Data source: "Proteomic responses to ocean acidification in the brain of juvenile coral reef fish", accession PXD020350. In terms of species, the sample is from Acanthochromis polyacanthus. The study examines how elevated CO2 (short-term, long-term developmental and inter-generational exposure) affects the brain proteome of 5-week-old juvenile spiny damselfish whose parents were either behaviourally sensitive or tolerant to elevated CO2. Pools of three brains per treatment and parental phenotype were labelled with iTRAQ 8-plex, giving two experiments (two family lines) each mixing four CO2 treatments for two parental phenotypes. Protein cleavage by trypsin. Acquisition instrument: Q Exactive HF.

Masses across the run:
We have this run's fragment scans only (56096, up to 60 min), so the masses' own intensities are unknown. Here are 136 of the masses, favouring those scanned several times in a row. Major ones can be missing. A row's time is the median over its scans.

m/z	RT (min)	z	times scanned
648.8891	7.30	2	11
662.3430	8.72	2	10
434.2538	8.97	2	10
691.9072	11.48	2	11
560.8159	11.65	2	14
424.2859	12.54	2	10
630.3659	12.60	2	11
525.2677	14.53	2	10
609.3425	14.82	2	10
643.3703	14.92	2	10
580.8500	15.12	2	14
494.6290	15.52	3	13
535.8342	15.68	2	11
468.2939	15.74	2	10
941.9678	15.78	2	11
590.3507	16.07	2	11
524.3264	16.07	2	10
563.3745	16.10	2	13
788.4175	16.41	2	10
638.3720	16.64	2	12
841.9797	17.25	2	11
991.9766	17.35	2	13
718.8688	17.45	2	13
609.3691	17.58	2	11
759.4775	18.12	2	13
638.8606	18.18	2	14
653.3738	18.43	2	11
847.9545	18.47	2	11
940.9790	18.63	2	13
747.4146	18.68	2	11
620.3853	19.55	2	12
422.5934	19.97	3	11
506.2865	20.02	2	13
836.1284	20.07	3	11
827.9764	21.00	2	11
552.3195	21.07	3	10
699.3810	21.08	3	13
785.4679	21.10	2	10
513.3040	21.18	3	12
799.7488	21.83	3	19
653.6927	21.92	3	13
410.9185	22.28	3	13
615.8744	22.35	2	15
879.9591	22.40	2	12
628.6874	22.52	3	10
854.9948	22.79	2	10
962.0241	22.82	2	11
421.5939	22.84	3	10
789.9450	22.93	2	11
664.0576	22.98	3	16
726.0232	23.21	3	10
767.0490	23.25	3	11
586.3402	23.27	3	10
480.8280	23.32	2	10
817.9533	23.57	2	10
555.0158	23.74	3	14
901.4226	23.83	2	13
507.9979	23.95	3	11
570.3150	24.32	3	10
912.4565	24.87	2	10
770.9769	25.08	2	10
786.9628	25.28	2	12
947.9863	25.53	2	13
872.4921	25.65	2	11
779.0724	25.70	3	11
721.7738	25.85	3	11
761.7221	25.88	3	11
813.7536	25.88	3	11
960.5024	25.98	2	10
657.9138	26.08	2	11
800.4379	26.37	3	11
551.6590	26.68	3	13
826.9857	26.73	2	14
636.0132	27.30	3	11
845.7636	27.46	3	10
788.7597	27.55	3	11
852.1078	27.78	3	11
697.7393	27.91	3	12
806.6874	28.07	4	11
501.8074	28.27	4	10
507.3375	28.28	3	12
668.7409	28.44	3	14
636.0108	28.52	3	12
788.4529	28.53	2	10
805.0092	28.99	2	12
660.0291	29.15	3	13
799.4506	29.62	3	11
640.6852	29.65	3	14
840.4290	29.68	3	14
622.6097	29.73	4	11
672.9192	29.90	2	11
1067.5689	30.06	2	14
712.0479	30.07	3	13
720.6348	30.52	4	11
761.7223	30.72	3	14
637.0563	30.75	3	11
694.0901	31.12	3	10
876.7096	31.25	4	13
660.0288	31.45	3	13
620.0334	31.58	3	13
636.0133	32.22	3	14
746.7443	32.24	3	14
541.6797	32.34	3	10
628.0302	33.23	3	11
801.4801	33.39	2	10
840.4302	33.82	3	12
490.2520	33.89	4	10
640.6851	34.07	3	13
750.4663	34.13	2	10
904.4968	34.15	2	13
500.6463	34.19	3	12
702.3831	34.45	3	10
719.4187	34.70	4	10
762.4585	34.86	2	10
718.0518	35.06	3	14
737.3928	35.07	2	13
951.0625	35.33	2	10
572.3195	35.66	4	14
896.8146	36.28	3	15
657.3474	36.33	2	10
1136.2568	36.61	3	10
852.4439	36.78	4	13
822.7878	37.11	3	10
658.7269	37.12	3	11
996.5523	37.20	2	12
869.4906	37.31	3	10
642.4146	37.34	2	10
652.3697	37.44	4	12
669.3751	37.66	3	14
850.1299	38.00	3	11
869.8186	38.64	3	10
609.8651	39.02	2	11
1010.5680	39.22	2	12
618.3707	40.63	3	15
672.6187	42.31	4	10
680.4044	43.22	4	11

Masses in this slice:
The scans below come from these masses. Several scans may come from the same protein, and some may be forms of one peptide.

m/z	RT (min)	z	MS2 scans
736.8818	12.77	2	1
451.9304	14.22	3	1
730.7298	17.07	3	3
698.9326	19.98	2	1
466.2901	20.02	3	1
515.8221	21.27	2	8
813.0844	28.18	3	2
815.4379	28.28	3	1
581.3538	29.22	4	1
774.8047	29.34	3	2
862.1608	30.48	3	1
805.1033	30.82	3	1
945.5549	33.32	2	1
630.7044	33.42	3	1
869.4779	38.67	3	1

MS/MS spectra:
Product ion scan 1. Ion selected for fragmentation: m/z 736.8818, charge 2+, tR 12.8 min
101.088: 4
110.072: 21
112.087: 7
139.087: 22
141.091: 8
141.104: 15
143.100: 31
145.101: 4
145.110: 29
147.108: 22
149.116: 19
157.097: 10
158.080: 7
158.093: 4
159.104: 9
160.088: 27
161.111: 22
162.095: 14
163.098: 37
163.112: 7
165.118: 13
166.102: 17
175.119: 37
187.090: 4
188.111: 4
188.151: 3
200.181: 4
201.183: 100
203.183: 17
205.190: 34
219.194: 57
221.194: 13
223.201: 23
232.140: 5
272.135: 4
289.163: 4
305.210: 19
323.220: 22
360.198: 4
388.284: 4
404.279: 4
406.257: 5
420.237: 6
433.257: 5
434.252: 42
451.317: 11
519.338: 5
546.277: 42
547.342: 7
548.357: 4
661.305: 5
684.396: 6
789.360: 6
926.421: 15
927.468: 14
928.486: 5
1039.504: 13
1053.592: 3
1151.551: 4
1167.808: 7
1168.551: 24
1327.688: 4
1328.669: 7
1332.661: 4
Best candidate: [iTRAQ8plex]-EIHQDWANR (secure)
Peak labels: 110.07: immonium H, 112.09: immonium R-NH3, 158.09: y1-NH3, 175.12: y1, 272.14: y2-NH3, 289.16: y2, 305.21: intact tag, 360.20: y3, 406.26: a1, 434.25: b1, 519.34: a2, 546.28: y4, 547.34: b2, 661.31: y5, 684.40: b3, 789.36: y6, 926.42: y7, 927.47: b5, 1039.50: y8

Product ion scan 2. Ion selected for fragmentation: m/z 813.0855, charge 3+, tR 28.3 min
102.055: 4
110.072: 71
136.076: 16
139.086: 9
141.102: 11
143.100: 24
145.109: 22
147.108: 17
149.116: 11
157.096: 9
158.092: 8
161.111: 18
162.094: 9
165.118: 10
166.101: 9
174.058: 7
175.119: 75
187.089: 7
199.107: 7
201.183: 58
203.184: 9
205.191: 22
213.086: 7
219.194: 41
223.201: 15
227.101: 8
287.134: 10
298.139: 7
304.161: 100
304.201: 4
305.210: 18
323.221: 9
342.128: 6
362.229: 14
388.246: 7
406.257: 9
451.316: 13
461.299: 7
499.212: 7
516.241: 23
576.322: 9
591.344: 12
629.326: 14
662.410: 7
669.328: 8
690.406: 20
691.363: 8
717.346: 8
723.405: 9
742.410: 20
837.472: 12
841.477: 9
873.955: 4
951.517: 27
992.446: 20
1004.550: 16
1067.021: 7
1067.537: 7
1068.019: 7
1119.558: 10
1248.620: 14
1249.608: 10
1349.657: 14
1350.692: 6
Best candidate: [iTRAQ8plex]-TQGVFNHTEDYVLLPDER (probable)
Peak labels: 102.06: immonium E, 110.07: immonium H, 136.08: immonium Y, 157.10: internal-GV, 158.09: y1-NH3, 175.12: y1, 213.09: internal-PD, 287.13: y2-NH3, 304.16: y2, 305.21: intact tag, 342.13: internal-PDE, 406.26: b1, 499.21: y4-NH3, 516.24: y4, 591.34: b3, 629.33: y5, 662.41: a4, 690.41: b4, 717.35: b10^2, 742.41: y6, 837.47: b5, 841.48: y7, 951.52: b6, 1004.55: y8, 1067.54: b16^2, 1119.56: y9, 1248.62: y10, 1349.66: y11

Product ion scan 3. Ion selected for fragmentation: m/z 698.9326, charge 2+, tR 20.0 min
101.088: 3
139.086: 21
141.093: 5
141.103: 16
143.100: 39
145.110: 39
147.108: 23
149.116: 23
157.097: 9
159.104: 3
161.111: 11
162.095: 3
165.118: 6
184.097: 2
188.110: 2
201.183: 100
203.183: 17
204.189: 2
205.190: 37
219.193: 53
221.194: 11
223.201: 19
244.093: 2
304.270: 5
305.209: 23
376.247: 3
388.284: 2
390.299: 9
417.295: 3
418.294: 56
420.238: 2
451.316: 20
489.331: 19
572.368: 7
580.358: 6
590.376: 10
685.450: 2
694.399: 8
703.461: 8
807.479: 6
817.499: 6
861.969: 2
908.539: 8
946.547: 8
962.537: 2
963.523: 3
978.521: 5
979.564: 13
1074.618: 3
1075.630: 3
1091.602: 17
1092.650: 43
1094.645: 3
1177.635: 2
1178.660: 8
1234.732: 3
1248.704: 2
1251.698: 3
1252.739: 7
Best candidate: [iTRAQ8plex]-LATLNEK[iTRAQ8plex] (secure)
Peak labels: 305.21: intact tag, 390.30: a1, 418.29: b1, 451.32: y1, 489.33: b2, 572.37: b3-H2O, 580.36: y2, 590.38: b3, 685.45: b4-H2O, 694.40: y3, 703.46: b4, 807.48: y4, 817.50: b5, 908.54: y5, 946.55: b6, 962.54: y6-NH3, 979.56: y6

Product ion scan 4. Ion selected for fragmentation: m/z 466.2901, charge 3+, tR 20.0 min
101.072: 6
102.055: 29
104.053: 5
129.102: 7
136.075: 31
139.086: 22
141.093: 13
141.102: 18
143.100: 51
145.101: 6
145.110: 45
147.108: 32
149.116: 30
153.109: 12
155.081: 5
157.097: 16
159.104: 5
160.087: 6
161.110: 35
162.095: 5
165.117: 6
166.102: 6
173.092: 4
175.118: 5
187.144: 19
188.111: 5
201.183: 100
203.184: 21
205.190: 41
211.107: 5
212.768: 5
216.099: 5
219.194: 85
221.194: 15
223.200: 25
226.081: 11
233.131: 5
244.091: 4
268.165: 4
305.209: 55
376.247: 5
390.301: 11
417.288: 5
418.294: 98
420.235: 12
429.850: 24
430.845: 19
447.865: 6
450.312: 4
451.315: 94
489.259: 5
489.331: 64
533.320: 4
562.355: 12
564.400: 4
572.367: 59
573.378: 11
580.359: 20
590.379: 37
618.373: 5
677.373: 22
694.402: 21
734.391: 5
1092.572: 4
The same neutral mass as scan 3, in a different charge state and at about the same time. Shared peaks include scan 3's b1, b2, b3, y1, y2 and y3.
Best candidate: [iTRAQ8plex]-LATLNEK[iTRAQ8plex] (secure)
Peak labels: 102.06: immonium E, 305.21: intact tag, 390.30: a1, 418.29: b1, 451.32: y1, 489.33: b2, 572.37: b3-H2O, 580.36: y2, 590.38: b3, 677.37: y3-NH3, 694.40: y3

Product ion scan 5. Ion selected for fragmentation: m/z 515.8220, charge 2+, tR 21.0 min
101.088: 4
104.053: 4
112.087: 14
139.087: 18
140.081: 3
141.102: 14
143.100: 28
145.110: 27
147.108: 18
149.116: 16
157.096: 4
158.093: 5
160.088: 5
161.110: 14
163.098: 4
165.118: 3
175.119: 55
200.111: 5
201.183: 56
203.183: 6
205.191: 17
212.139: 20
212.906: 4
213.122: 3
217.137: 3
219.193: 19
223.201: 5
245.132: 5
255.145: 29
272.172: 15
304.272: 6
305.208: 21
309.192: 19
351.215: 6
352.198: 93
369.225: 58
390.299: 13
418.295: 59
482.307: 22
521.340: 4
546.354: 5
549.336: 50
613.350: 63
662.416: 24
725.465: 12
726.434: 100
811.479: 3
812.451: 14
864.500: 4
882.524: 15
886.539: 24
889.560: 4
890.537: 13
Best candidate: no reliable match

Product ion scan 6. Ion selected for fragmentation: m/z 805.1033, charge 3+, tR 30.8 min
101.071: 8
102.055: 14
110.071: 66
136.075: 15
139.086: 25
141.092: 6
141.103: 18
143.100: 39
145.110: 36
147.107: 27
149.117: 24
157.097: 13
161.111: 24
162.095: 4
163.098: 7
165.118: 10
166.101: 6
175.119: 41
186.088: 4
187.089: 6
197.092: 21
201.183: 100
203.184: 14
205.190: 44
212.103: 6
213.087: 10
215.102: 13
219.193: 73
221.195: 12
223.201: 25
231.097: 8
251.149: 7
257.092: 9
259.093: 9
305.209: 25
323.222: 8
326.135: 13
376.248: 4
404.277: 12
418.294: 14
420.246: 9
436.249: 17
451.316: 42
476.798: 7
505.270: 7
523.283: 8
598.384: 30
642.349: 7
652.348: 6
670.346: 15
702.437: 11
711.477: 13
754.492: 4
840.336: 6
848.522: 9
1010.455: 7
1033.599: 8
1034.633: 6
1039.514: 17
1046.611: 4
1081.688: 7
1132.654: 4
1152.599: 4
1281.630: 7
Best candidate: [iTRAQ8plex]-MSFPSGGAIEVGQHLFK[iTRAQ8plex] (probable)
Peak labels: 101.07: immonium Q, 102.06: immonium E, 110.07: immonium H, 186.09: internal-GGA, 305.21: intact tag, 436.25: b1, 451.32: y1, 505.27: b2-H2O, 523.28: b2, 598.38: y2, 642.35: a3, 652.35: b3-H2O, 670.35: b3, 711.48: y3, 848.52: y4, 1033.60: y6, 1039.51: b8, 1132.65: y7, 1152.60: b9, 1281.63: b10

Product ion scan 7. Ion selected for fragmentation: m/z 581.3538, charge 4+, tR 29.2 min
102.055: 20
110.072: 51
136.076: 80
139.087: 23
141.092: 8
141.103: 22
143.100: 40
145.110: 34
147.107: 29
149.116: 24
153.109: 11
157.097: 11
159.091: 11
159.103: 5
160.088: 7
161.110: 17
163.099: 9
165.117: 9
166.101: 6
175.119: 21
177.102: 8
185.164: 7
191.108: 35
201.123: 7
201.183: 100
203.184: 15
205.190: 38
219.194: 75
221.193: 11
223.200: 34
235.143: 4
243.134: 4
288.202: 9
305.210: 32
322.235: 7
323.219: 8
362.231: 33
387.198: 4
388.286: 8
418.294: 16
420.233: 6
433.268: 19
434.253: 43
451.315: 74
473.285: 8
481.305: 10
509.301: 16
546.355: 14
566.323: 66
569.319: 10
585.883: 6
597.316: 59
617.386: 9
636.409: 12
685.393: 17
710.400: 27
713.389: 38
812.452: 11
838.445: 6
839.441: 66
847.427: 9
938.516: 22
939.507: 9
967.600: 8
Best candidate: [iTRAQ8plex]-EYIEVITSSIK[iTRAQ8plex]K[iTRAQ8plex] (secure)
Peak labels: 102.06: immonium E, 136.08: immonium Y, 305.21: intact tag, 434.25: b1, 451.32: y1, 569.32: a2, 585.88: y5^2, 597.32: b2, 636.41: y6^2, 710.40: b3, 839.44: b4, 938.52: b5

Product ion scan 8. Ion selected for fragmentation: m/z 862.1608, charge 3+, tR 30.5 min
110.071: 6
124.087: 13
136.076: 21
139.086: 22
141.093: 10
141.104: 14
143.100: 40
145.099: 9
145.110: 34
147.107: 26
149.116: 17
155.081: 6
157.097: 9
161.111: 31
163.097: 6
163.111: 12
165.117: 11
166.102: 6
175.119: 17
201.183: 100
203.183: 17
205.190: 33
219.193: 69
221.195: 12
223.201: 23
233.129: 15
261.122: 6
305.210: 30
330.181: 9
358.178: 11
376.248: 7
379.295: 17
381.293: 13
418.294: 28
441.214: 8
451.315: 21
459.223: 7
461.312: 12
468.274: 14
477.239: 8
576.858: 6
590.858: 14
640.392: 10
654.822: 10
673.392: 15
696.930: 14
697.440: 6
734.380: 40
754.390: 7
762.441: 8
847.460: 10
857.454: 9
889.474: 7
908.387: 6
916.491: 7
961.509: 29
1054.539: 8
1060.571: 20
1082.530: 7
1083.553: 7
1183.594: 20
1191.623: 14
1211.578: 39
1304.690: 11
Best candidate: [iTRAQ8plex]-LSK[iTRAQ8plex]NEVLMVNIGSLSTGGR at M+1 (secure)
Peak labels: 175.12: y1, 305.21: intact tag, 330.18: y7-H2O^2, 418.29: b1, 459.22: y5-H2O, 477.24: y5, 590.86: b5^2, 640.39: b6^2, 696.93: b7^2, 734.38: y8, 847.46: y9, 961.51: y10, 1060.57: y11, 1191.62: y12, 1304.69: y13

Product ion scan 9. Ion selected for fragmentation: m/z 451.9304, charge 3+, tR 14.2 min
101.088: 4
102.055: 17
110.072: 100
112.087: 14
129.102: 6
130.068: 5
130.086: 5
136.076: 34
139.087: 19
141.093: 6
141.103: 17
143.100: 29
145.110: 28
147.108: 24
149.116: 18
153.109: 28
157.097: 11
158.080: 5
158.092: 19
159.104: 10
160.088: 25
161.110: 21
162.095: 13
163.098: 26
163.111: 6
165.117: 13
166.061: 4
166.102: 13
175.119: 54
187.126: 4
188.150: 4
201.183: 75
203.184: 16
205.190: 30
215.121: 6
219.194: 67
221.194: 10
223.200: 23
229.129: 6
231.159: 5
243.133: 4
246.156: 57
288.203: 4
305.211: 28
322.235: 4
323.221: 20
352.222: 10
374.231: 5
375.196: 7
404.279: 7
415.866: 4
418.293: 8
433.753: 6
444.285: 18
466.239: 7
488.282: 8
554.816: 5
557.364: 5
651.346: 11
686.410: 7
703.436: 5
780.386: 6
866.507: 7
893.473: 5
Best candidate: [iTRAQ8plex]-RIEYIEAR (secure)
Peak labels: 102.06: immonium E, 112.09: immonium R-NH3, 136.08: immonium Y, 158.09: y1-NH3, 175.12: y1, 229.13: y2-NH3, 231.16: b1^2, 246.16: y2, 305.21: intact tag, 352.22: b3^2, 375.20: y3, 433.75: b4^2, 488.28: y4, 554.82: b6^2, 557.36: b2-NH3, 651.35: y5, 686.41: b3-NH3, 703.44: b3, 780.39: y6, 866.51: b4, 893.47: y7

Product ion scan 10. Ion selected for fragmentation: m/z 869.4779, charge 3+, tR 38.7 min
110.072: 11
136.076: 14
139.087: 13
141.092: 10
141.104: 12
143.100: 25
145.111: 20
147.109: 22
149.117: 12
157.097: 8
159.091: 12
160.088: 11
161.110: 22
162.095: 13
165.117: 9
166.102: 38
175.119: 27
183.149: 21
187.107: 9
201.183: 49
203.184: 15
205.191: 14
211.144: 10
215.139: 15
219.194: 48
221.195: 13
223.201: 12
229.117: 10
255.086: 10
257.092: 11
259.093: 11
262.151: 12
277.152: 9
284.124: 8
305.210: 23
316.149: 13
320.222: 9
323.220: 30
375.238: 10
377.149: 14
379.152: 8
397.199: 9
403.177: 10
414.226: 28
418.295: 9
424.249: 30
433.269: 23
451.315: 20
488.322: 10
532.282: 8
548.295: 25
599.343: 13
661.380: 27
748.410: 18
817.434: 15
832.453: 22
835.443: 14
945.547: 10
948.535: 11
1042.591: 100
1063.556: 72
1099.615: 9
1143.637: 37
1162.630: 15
Best candidate: [iTRAQ8plex]-QDLSSLDVSTLTPLSQEIISR (secure)
Peak labels: 175.12: y1, 262.15: y2, 316.15: internal-DLS, 375.24: y3, 433.27: b1, 488.32: y4, 548.30: b2, 599.34: y5-H2O, 661.38: b3, 748.41: b4, 817.43: b5-H2O, 832.45: y7, 835.44: b5, 945.55: y8, 948.54: b6, 1042.59: y9, 1063.56: b7, 1143.64: y10, 1162.63: b8

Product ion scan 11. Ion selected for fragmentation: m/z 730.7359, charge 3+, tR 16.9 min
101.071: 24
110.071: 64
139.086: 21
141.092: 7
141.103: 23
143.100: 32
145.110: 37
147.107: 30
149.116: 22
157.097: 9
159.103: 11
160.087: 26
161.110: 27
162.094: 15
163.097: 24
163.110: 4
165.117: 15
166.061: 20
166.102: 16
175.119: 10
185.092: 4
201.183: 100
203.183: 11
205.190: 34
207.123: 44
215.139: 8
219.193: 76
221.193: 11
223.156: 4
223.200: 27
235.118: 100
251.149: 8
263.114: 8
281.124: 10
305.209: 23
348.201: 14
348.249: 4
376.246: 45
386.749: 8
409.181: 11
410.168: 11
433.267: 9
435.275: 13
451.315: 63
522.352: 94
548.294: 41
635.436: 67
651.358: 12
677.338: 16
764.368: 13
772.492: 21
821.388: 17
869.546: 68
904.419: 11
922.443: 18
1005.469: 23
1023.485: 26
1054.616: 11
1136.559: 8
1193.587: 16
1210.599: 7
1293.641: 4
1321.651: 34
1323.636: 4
Best candidate: [iTRAQ8plex]-AGDESGTTLGQPHLAK[iTRAQ8plex] (secure)
Peak labels: 101.07: immonium Q, 110.07: immonium H, 207.12: internal-PH-CO, 215.14: internal-TL, 223.16: internal-HL-CO, 235.12: internal-PH, 251.15: internal-HL, 305.21: intact tag, 348.20: internal-PHL, 348.25: a1, 376.25: b1, 386.75: y4^2, 433.27: b2, 435.28: y5^2, 451.32: y1, 522.35: y2, 548.29: b3, 635.44: y3, 677.34: b4, 764.37: b5, 772.49: y4, 821.39: b6, 869.55: y5, 904.42: b7-H2O, 922.44: b7, 1005.47: b8-H2O, 1023.49: b8, 1054.62: y7, 1136.56: b9, 1193.59: b10, 1321.65: b11

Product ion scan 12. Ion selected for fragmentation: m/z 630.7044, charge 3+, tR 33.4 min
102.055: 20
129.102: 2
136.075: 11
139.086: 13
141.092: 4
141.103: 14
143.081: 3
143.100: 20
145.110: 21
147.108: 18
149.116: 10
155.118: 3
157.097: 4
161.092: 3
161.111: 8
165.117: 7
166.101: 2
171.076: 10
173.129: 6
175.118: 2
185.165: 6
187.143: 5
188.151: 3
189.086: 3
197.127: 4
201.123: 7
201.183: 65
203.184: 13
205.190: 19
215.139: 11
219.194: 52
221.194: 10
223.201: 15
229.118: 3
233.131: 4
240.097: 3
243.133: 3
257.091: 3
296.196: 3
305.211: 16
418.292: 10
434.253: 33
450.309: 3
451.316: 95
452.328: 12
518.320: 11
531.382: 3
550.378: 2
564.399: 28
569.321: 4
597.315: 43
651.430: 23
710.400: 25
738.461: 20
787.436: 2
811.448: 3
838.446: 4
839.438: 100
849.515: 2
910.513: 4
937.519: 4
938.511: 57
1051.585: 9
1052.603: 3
Against scan 7, this peptide measures about 432.29 Da lighter. Recurring here: that scan's b1, b2, b3, b4, b5 and y1.
Best candidate: [iTRAQ8plex]-EYIEVITSSIK[iTRAQ8plex] (secure)
Peak labels: 102.06: immonium E, 136.08: immonium Y, 161.09: internal-TS-CO, 171.08: internal-TS-H2O, 173.13: internal-SI-CO, 187.14: internal-IT-CO, 189.09: internal-TS, 197.13: internal-IT-H2O, 201.12: internal-SI, 215.14: internal-IT, 229.12: internal-EV, 243.13: internal-IE, 305.21: intact tag, 434.25: b1, 451.32: y1, 564.40: y2, 569.32: a2, 597.32: b2, 651.43: y3, 710.40: b3, 738.46: y4, 811.45: a4, 839.44: b4, 910.51: a5, 938.51: b5, 1051.59: b6

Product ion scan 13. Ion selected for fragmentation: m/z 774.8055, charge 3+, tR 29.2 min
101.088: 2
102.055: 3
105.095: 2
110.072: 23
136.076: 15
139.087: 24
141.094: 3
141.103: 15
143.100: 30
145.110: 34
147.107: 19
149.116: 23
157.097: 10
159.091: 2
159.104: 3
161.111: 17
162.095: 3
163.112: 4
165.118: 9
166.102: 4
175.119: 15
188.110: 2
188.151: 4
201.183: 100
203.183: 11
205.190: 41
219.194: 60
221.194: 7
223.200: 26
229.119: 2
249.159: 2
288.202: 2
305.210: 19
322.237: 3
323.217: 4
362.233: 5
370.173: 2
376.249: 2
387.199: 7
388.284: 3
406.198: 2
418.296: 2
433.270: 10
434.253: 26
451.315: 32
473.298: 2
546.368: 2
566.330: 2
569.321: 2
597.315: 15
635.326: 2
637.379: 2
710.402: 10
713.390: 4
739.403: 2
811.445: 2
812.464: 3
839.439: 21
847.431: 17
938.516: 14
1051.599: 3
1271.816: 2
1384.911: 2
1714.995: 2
Same neutral mass as scan 7, at another charge and at about the same time. Shared peaks include that scan's b1, b2, b3, b4, b5 and y1.
Best candidate: [iTRAQ8plex]-EYIEVITSSIK[iTRAQ8plex]K[iTRAQ8plex] (secure)
Peak labels: 102.06: immonium E, 136.08: immonium Y, 305.21: intact tag, 434.25: b1, 451.32: y1, 569.32: a2, 597.32: b2, 710.40: b3, 811.45: a4, 839.44: b4, 938.52: b5, 1051.60: b6, 1271.82: y6, 1384.91: y7

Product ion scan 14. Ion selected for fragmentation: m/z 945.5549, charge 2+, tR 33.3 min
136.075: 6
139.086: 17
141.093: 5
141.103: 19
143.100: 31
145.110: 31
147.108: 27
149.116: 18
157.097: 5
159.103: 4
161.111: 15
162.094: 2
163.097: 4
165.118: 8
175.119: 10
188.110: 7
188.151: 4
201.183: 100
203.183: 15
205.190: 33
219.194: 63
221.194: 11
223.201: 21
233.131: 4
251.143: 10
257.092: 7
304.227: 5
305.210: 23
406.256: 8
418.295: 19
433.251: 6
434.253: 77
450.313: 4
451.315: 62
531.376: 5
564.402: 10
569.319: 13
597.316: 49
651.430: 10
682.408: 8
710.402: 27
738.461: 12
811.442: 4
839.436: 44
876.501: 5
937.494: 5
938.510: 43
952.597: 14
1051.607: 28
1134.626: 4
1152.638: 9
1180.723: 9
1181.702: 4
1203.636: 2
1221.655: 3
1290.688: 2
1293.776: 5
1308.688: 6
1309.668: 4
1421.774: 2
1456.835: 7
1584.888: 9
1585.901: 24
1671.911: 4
The same neutral mass as scan 12, at another charge and at about the same time. The peaks in common include that scan's b3, b4, b5, b6, y1, y2, y3 and y4.
Best candidate: [iTRAQ8plex]-EYIEVITSSIK[iTRAQ8plex] (secure)
Peak labels: 136.08: immonium Y, 305.21: intact tag, 406.26: a1, 434.25: b1, 451.32: y1, 564.40: y2, 569.32: a2, 597.32: b2, 651.43: y3, 682.41: a3, 710.40: b3, 738.46: y4, 811.44: a4, 839.44: b4, 938.51: b5, 952.60: y6, 1051.61: b6, 1134.63: b7-H2O, 1152.64: b7, 1180.72: y8, 1221.66: b8-H2O, 1293.78: y9, 1308.69: b9-H2O, 1421.77: b10-H2O, 1456.84: y10

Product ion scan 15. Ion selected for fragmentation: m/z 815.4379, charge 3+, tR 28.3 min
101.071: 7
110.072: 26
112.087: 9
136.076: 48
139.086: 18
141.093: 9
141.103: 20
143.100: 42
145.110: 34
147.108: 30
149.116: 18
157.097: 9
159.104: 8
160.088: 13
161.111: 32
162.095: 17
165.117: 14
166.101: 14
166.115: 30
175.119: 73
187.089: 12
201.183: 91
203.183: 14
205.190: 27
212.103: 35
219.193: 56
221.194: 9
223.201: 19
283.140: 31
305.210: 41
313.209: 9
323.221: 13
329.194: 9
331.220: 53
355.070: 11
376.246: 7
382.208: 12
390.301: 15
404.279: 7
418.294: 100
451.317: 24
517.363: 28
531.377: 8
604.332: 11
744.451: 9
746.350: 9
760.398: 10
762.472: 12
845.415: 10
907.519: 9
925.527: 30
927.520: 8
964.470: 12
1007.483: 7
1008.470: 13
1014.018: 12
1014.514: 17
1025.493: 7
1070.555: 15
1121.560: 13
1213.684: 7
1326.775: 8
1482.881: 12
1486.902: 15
Best candidate: [iTRAQ8plex]-LVGSTYPNAVIYVSTEDRR (probable)
Peak labels: 112.09: immonium R-NH3, 136.08: immonium Y, 166.12: y2^2, 175.12: y1, 283.14: internal-PNA, 305.21: intact tag, 313.21: y2-H2O, 331.22: y2, 382.21: internal-PNAV, 390.30: a1, 418.29: b1, 517.36: b2, 744.45: b5-H2O, 746.35: y6-NH3, 760.40: y13^2, 762.47: b5, 845.42: y7-NH3, 907.52: b6-H2O, 925.53: b6, 964.47: y17^2, 1007.48: y8-H2O, 1008.47: y8-NH3, 1014.02: y18^2, 1014.51: y18^2 13C, 1025.49: y8, 1121.56: y9-NH3

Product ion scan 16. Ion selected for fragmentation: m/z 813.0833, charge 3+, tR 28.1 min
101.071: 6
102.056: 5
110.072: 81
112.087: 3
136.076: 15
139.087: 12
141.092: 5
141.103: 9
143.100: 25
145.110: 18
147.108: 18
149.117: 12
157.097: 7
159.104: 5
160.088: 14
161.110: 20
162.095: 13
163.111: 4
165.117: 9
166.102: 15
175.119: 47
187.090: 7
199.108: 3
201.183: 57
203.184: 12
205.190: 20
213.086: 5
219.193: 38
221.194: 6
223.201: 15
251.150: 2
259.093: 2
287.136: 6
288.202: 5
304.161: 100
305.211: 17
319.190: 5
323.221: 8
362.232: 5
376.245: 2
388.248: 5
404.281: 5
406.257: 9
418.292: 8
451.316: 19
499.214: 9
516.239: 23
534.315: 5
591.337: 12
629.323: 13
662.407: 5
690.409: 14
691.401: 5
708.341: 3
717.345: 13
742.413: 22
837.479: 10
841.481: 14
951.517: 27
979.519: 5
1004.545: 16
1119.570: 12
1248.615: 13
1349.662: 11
The same precursor as scan 2 and at about the same time. Recurring here: scan 2's y4, y5, y6, y7, y8, y9, y10 and y11.
Best candidate: [iTRAQ8plex]-TQGVFNHTEDYVLLPDER (secure)
Peak labels: 101.07: immonium Q, 102.06: immonium E, 110.07: immonium H, 112.09: immonium R-NH3, 136.08: immonium Y, 157.10: internal-GV, 175.12: y1, 213.09: internal-PD, 287.14: y2-NH3, 304.16: y2, 305.21: intact tag, 406.26: b1, 499.21: y4-NH3, 516.24: y4, 534.32: b2, 591.34: b3, 629.32: y5, 690.41: b4, 708.34: b10-H2O^2, 717.35: b10^2, 742.41: y6, 837.48: b5, 841.48: y7, 951.52: b6, 1004.55: y8, 1119.57: y9, 1248.62: y10, 1349.66: y11

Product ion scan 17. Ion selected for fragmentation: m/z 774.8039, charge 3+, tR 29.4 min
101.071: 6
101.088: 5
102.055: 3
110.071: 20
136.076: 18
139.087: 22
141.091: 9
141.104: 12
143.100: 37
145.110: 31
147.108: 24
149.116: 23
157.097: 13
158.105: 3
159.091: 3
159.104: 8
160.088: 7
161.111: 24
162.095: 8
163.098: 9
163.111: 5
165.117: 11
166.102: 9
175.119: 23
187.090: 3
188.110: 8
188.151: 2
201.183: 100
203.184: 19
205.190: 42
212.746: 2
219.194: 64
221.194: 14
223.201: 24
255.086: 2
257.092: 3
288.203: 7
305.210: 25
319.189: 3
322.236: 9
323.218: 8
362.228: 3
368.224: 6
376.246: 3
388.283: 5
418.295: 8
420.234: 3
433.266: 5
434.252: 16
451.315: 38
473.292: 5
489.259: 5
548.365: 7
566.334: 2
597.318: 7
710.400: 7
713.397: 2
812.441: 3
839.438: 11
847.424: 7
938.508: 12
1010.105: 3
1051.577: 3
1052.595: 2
The same neutral mass as scan 7, at another charge and at about the same time. Recurring here: scan 7's b1, b2, b3, b4, b5 and y1.
Best candidate: [iTRAQ8plex]-EYIEVITSSIK[iTRAQ8plex]K[iTRAQ8plex] (probable)
Peak labels: 102.06: immonium E, 136.08: immonium Y, 305.21: intact tag, 434.25: b1, 451.32: y1, 597.32: b2, 710.40: b3, 839.44: b4, 938.51: b5

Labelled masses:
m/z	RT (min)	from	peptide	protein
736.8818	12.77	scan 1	[iTRAQ8plex]-EIHQDWANR	BRICK1 subunit of SCAR/WAVE actin nucleating complex (A0A3Q1F9Z7)
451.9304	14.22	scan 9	[iTRAQ8plex]-RIEYIEAR	BRICK1 subunit of SCAR/WAVE actin nucleating complex (A0A3Q1F9Z7)
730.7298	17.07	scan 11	[iTRAQ8plex]-AGDESGTTLGQPHLAK[iTRAQ8plex]	protein-synthesizing GTPase (A0A3Q1FXD6)
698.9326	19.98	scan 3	[iTRAQ8plex]-LATLNEK[iTRAQ8plex]	BRICK1 subunit of SCAR/WAVE actin nucleating complex (A0A3Q1F9Z7)
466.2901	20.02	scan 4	[iTRAQ8plex]-LATLNEK[iTRAQ8plex]	BRICK1 subunit of SCAR/WAVE actin nucleating complex (A0A3Q1F9Z7)
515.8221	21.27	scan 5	no label	-
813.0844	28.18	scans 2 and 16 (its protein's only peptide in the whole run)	[iTRAQ8plex]-TQGVFNHTEDYVLLPDER	Cleavage stimulation factor subunit 1 (A0A3Q1HD70) (rests on one peptide)
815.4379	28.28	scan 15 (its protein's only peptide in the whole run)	[iTRAQ8plex]-LVGSTYPNAVIYVSTEDRR	Si:ch211-215c18.3 (A0A3Q1ECF2) (rests on one peptide)
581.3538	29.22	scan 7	[iTRAQ8plex]-EYIEVITSSIK[iTRAQ8plex]K[iTRAQ8plex]	BRICK1 subunit of SCAR/WAVE actin nucleating complex (A0A3Q1F9Z7)
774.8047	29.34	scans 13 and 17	[iTRAQ8plex]-EYIEVITSSIK[iTRAQ8plex]K[iTRAQ8plex]	BRICK1 subunit of SCAR/WAVE actin nucleating complex (A0A3Q1F9Z7)
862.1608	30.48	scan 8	[iTRAQ8plex]-LSK[iTRAQ8plex]NEVLMVNIGSLSTGGR at M+1	protein-synthesizing GTPase (A0A3Q1FXD6)
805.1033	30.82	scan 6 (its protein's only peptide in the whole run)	[iTRAQ8plex]-MSFPSGGAIEVGQHLFK[iTRAQ8plex]	WBP2 N-terminal like (A0A3Q1GQD5) (rests on one peptide)
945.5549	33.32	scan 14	[iTRAQ8plex]-EYIEVITSSIK[iTRAQ8plex]	BRICK1 subunit of SCAR/WAVE actin nucleating complex (A0A3Q1F9Z7)
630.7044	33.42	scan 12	[iTRAQ8plex]-EYIEVITSSIK[iTRAQ8plex]	BRICK1 subunit of SCAR/WAVE actin nucleating complex (A0A3Q1F9Z7)
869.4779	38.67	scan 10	[iTRAQ8plex]-QDLSSLDVSTLTPLSQEIISR	protein-synthesizing GTPase (A0A3Q1FXD6)

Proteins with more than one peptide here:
- Scans 1, 3, 4, 7, 9, 12, 13, 14 and 17: 5 peptides of BRICK1 subunit of SCAR/WAVE actin nucleating complex (A0A3Q1F9Z7). These scans cover residues 11-31, 47-53 and 60-67 of its 75 residues.
- Scans 8, 10 and 11: 3 peptides of protein-synthesizing GTPase (A0A3Q1FXD6). These scans cover residues 2-38 and 398-416 of its 472 residues.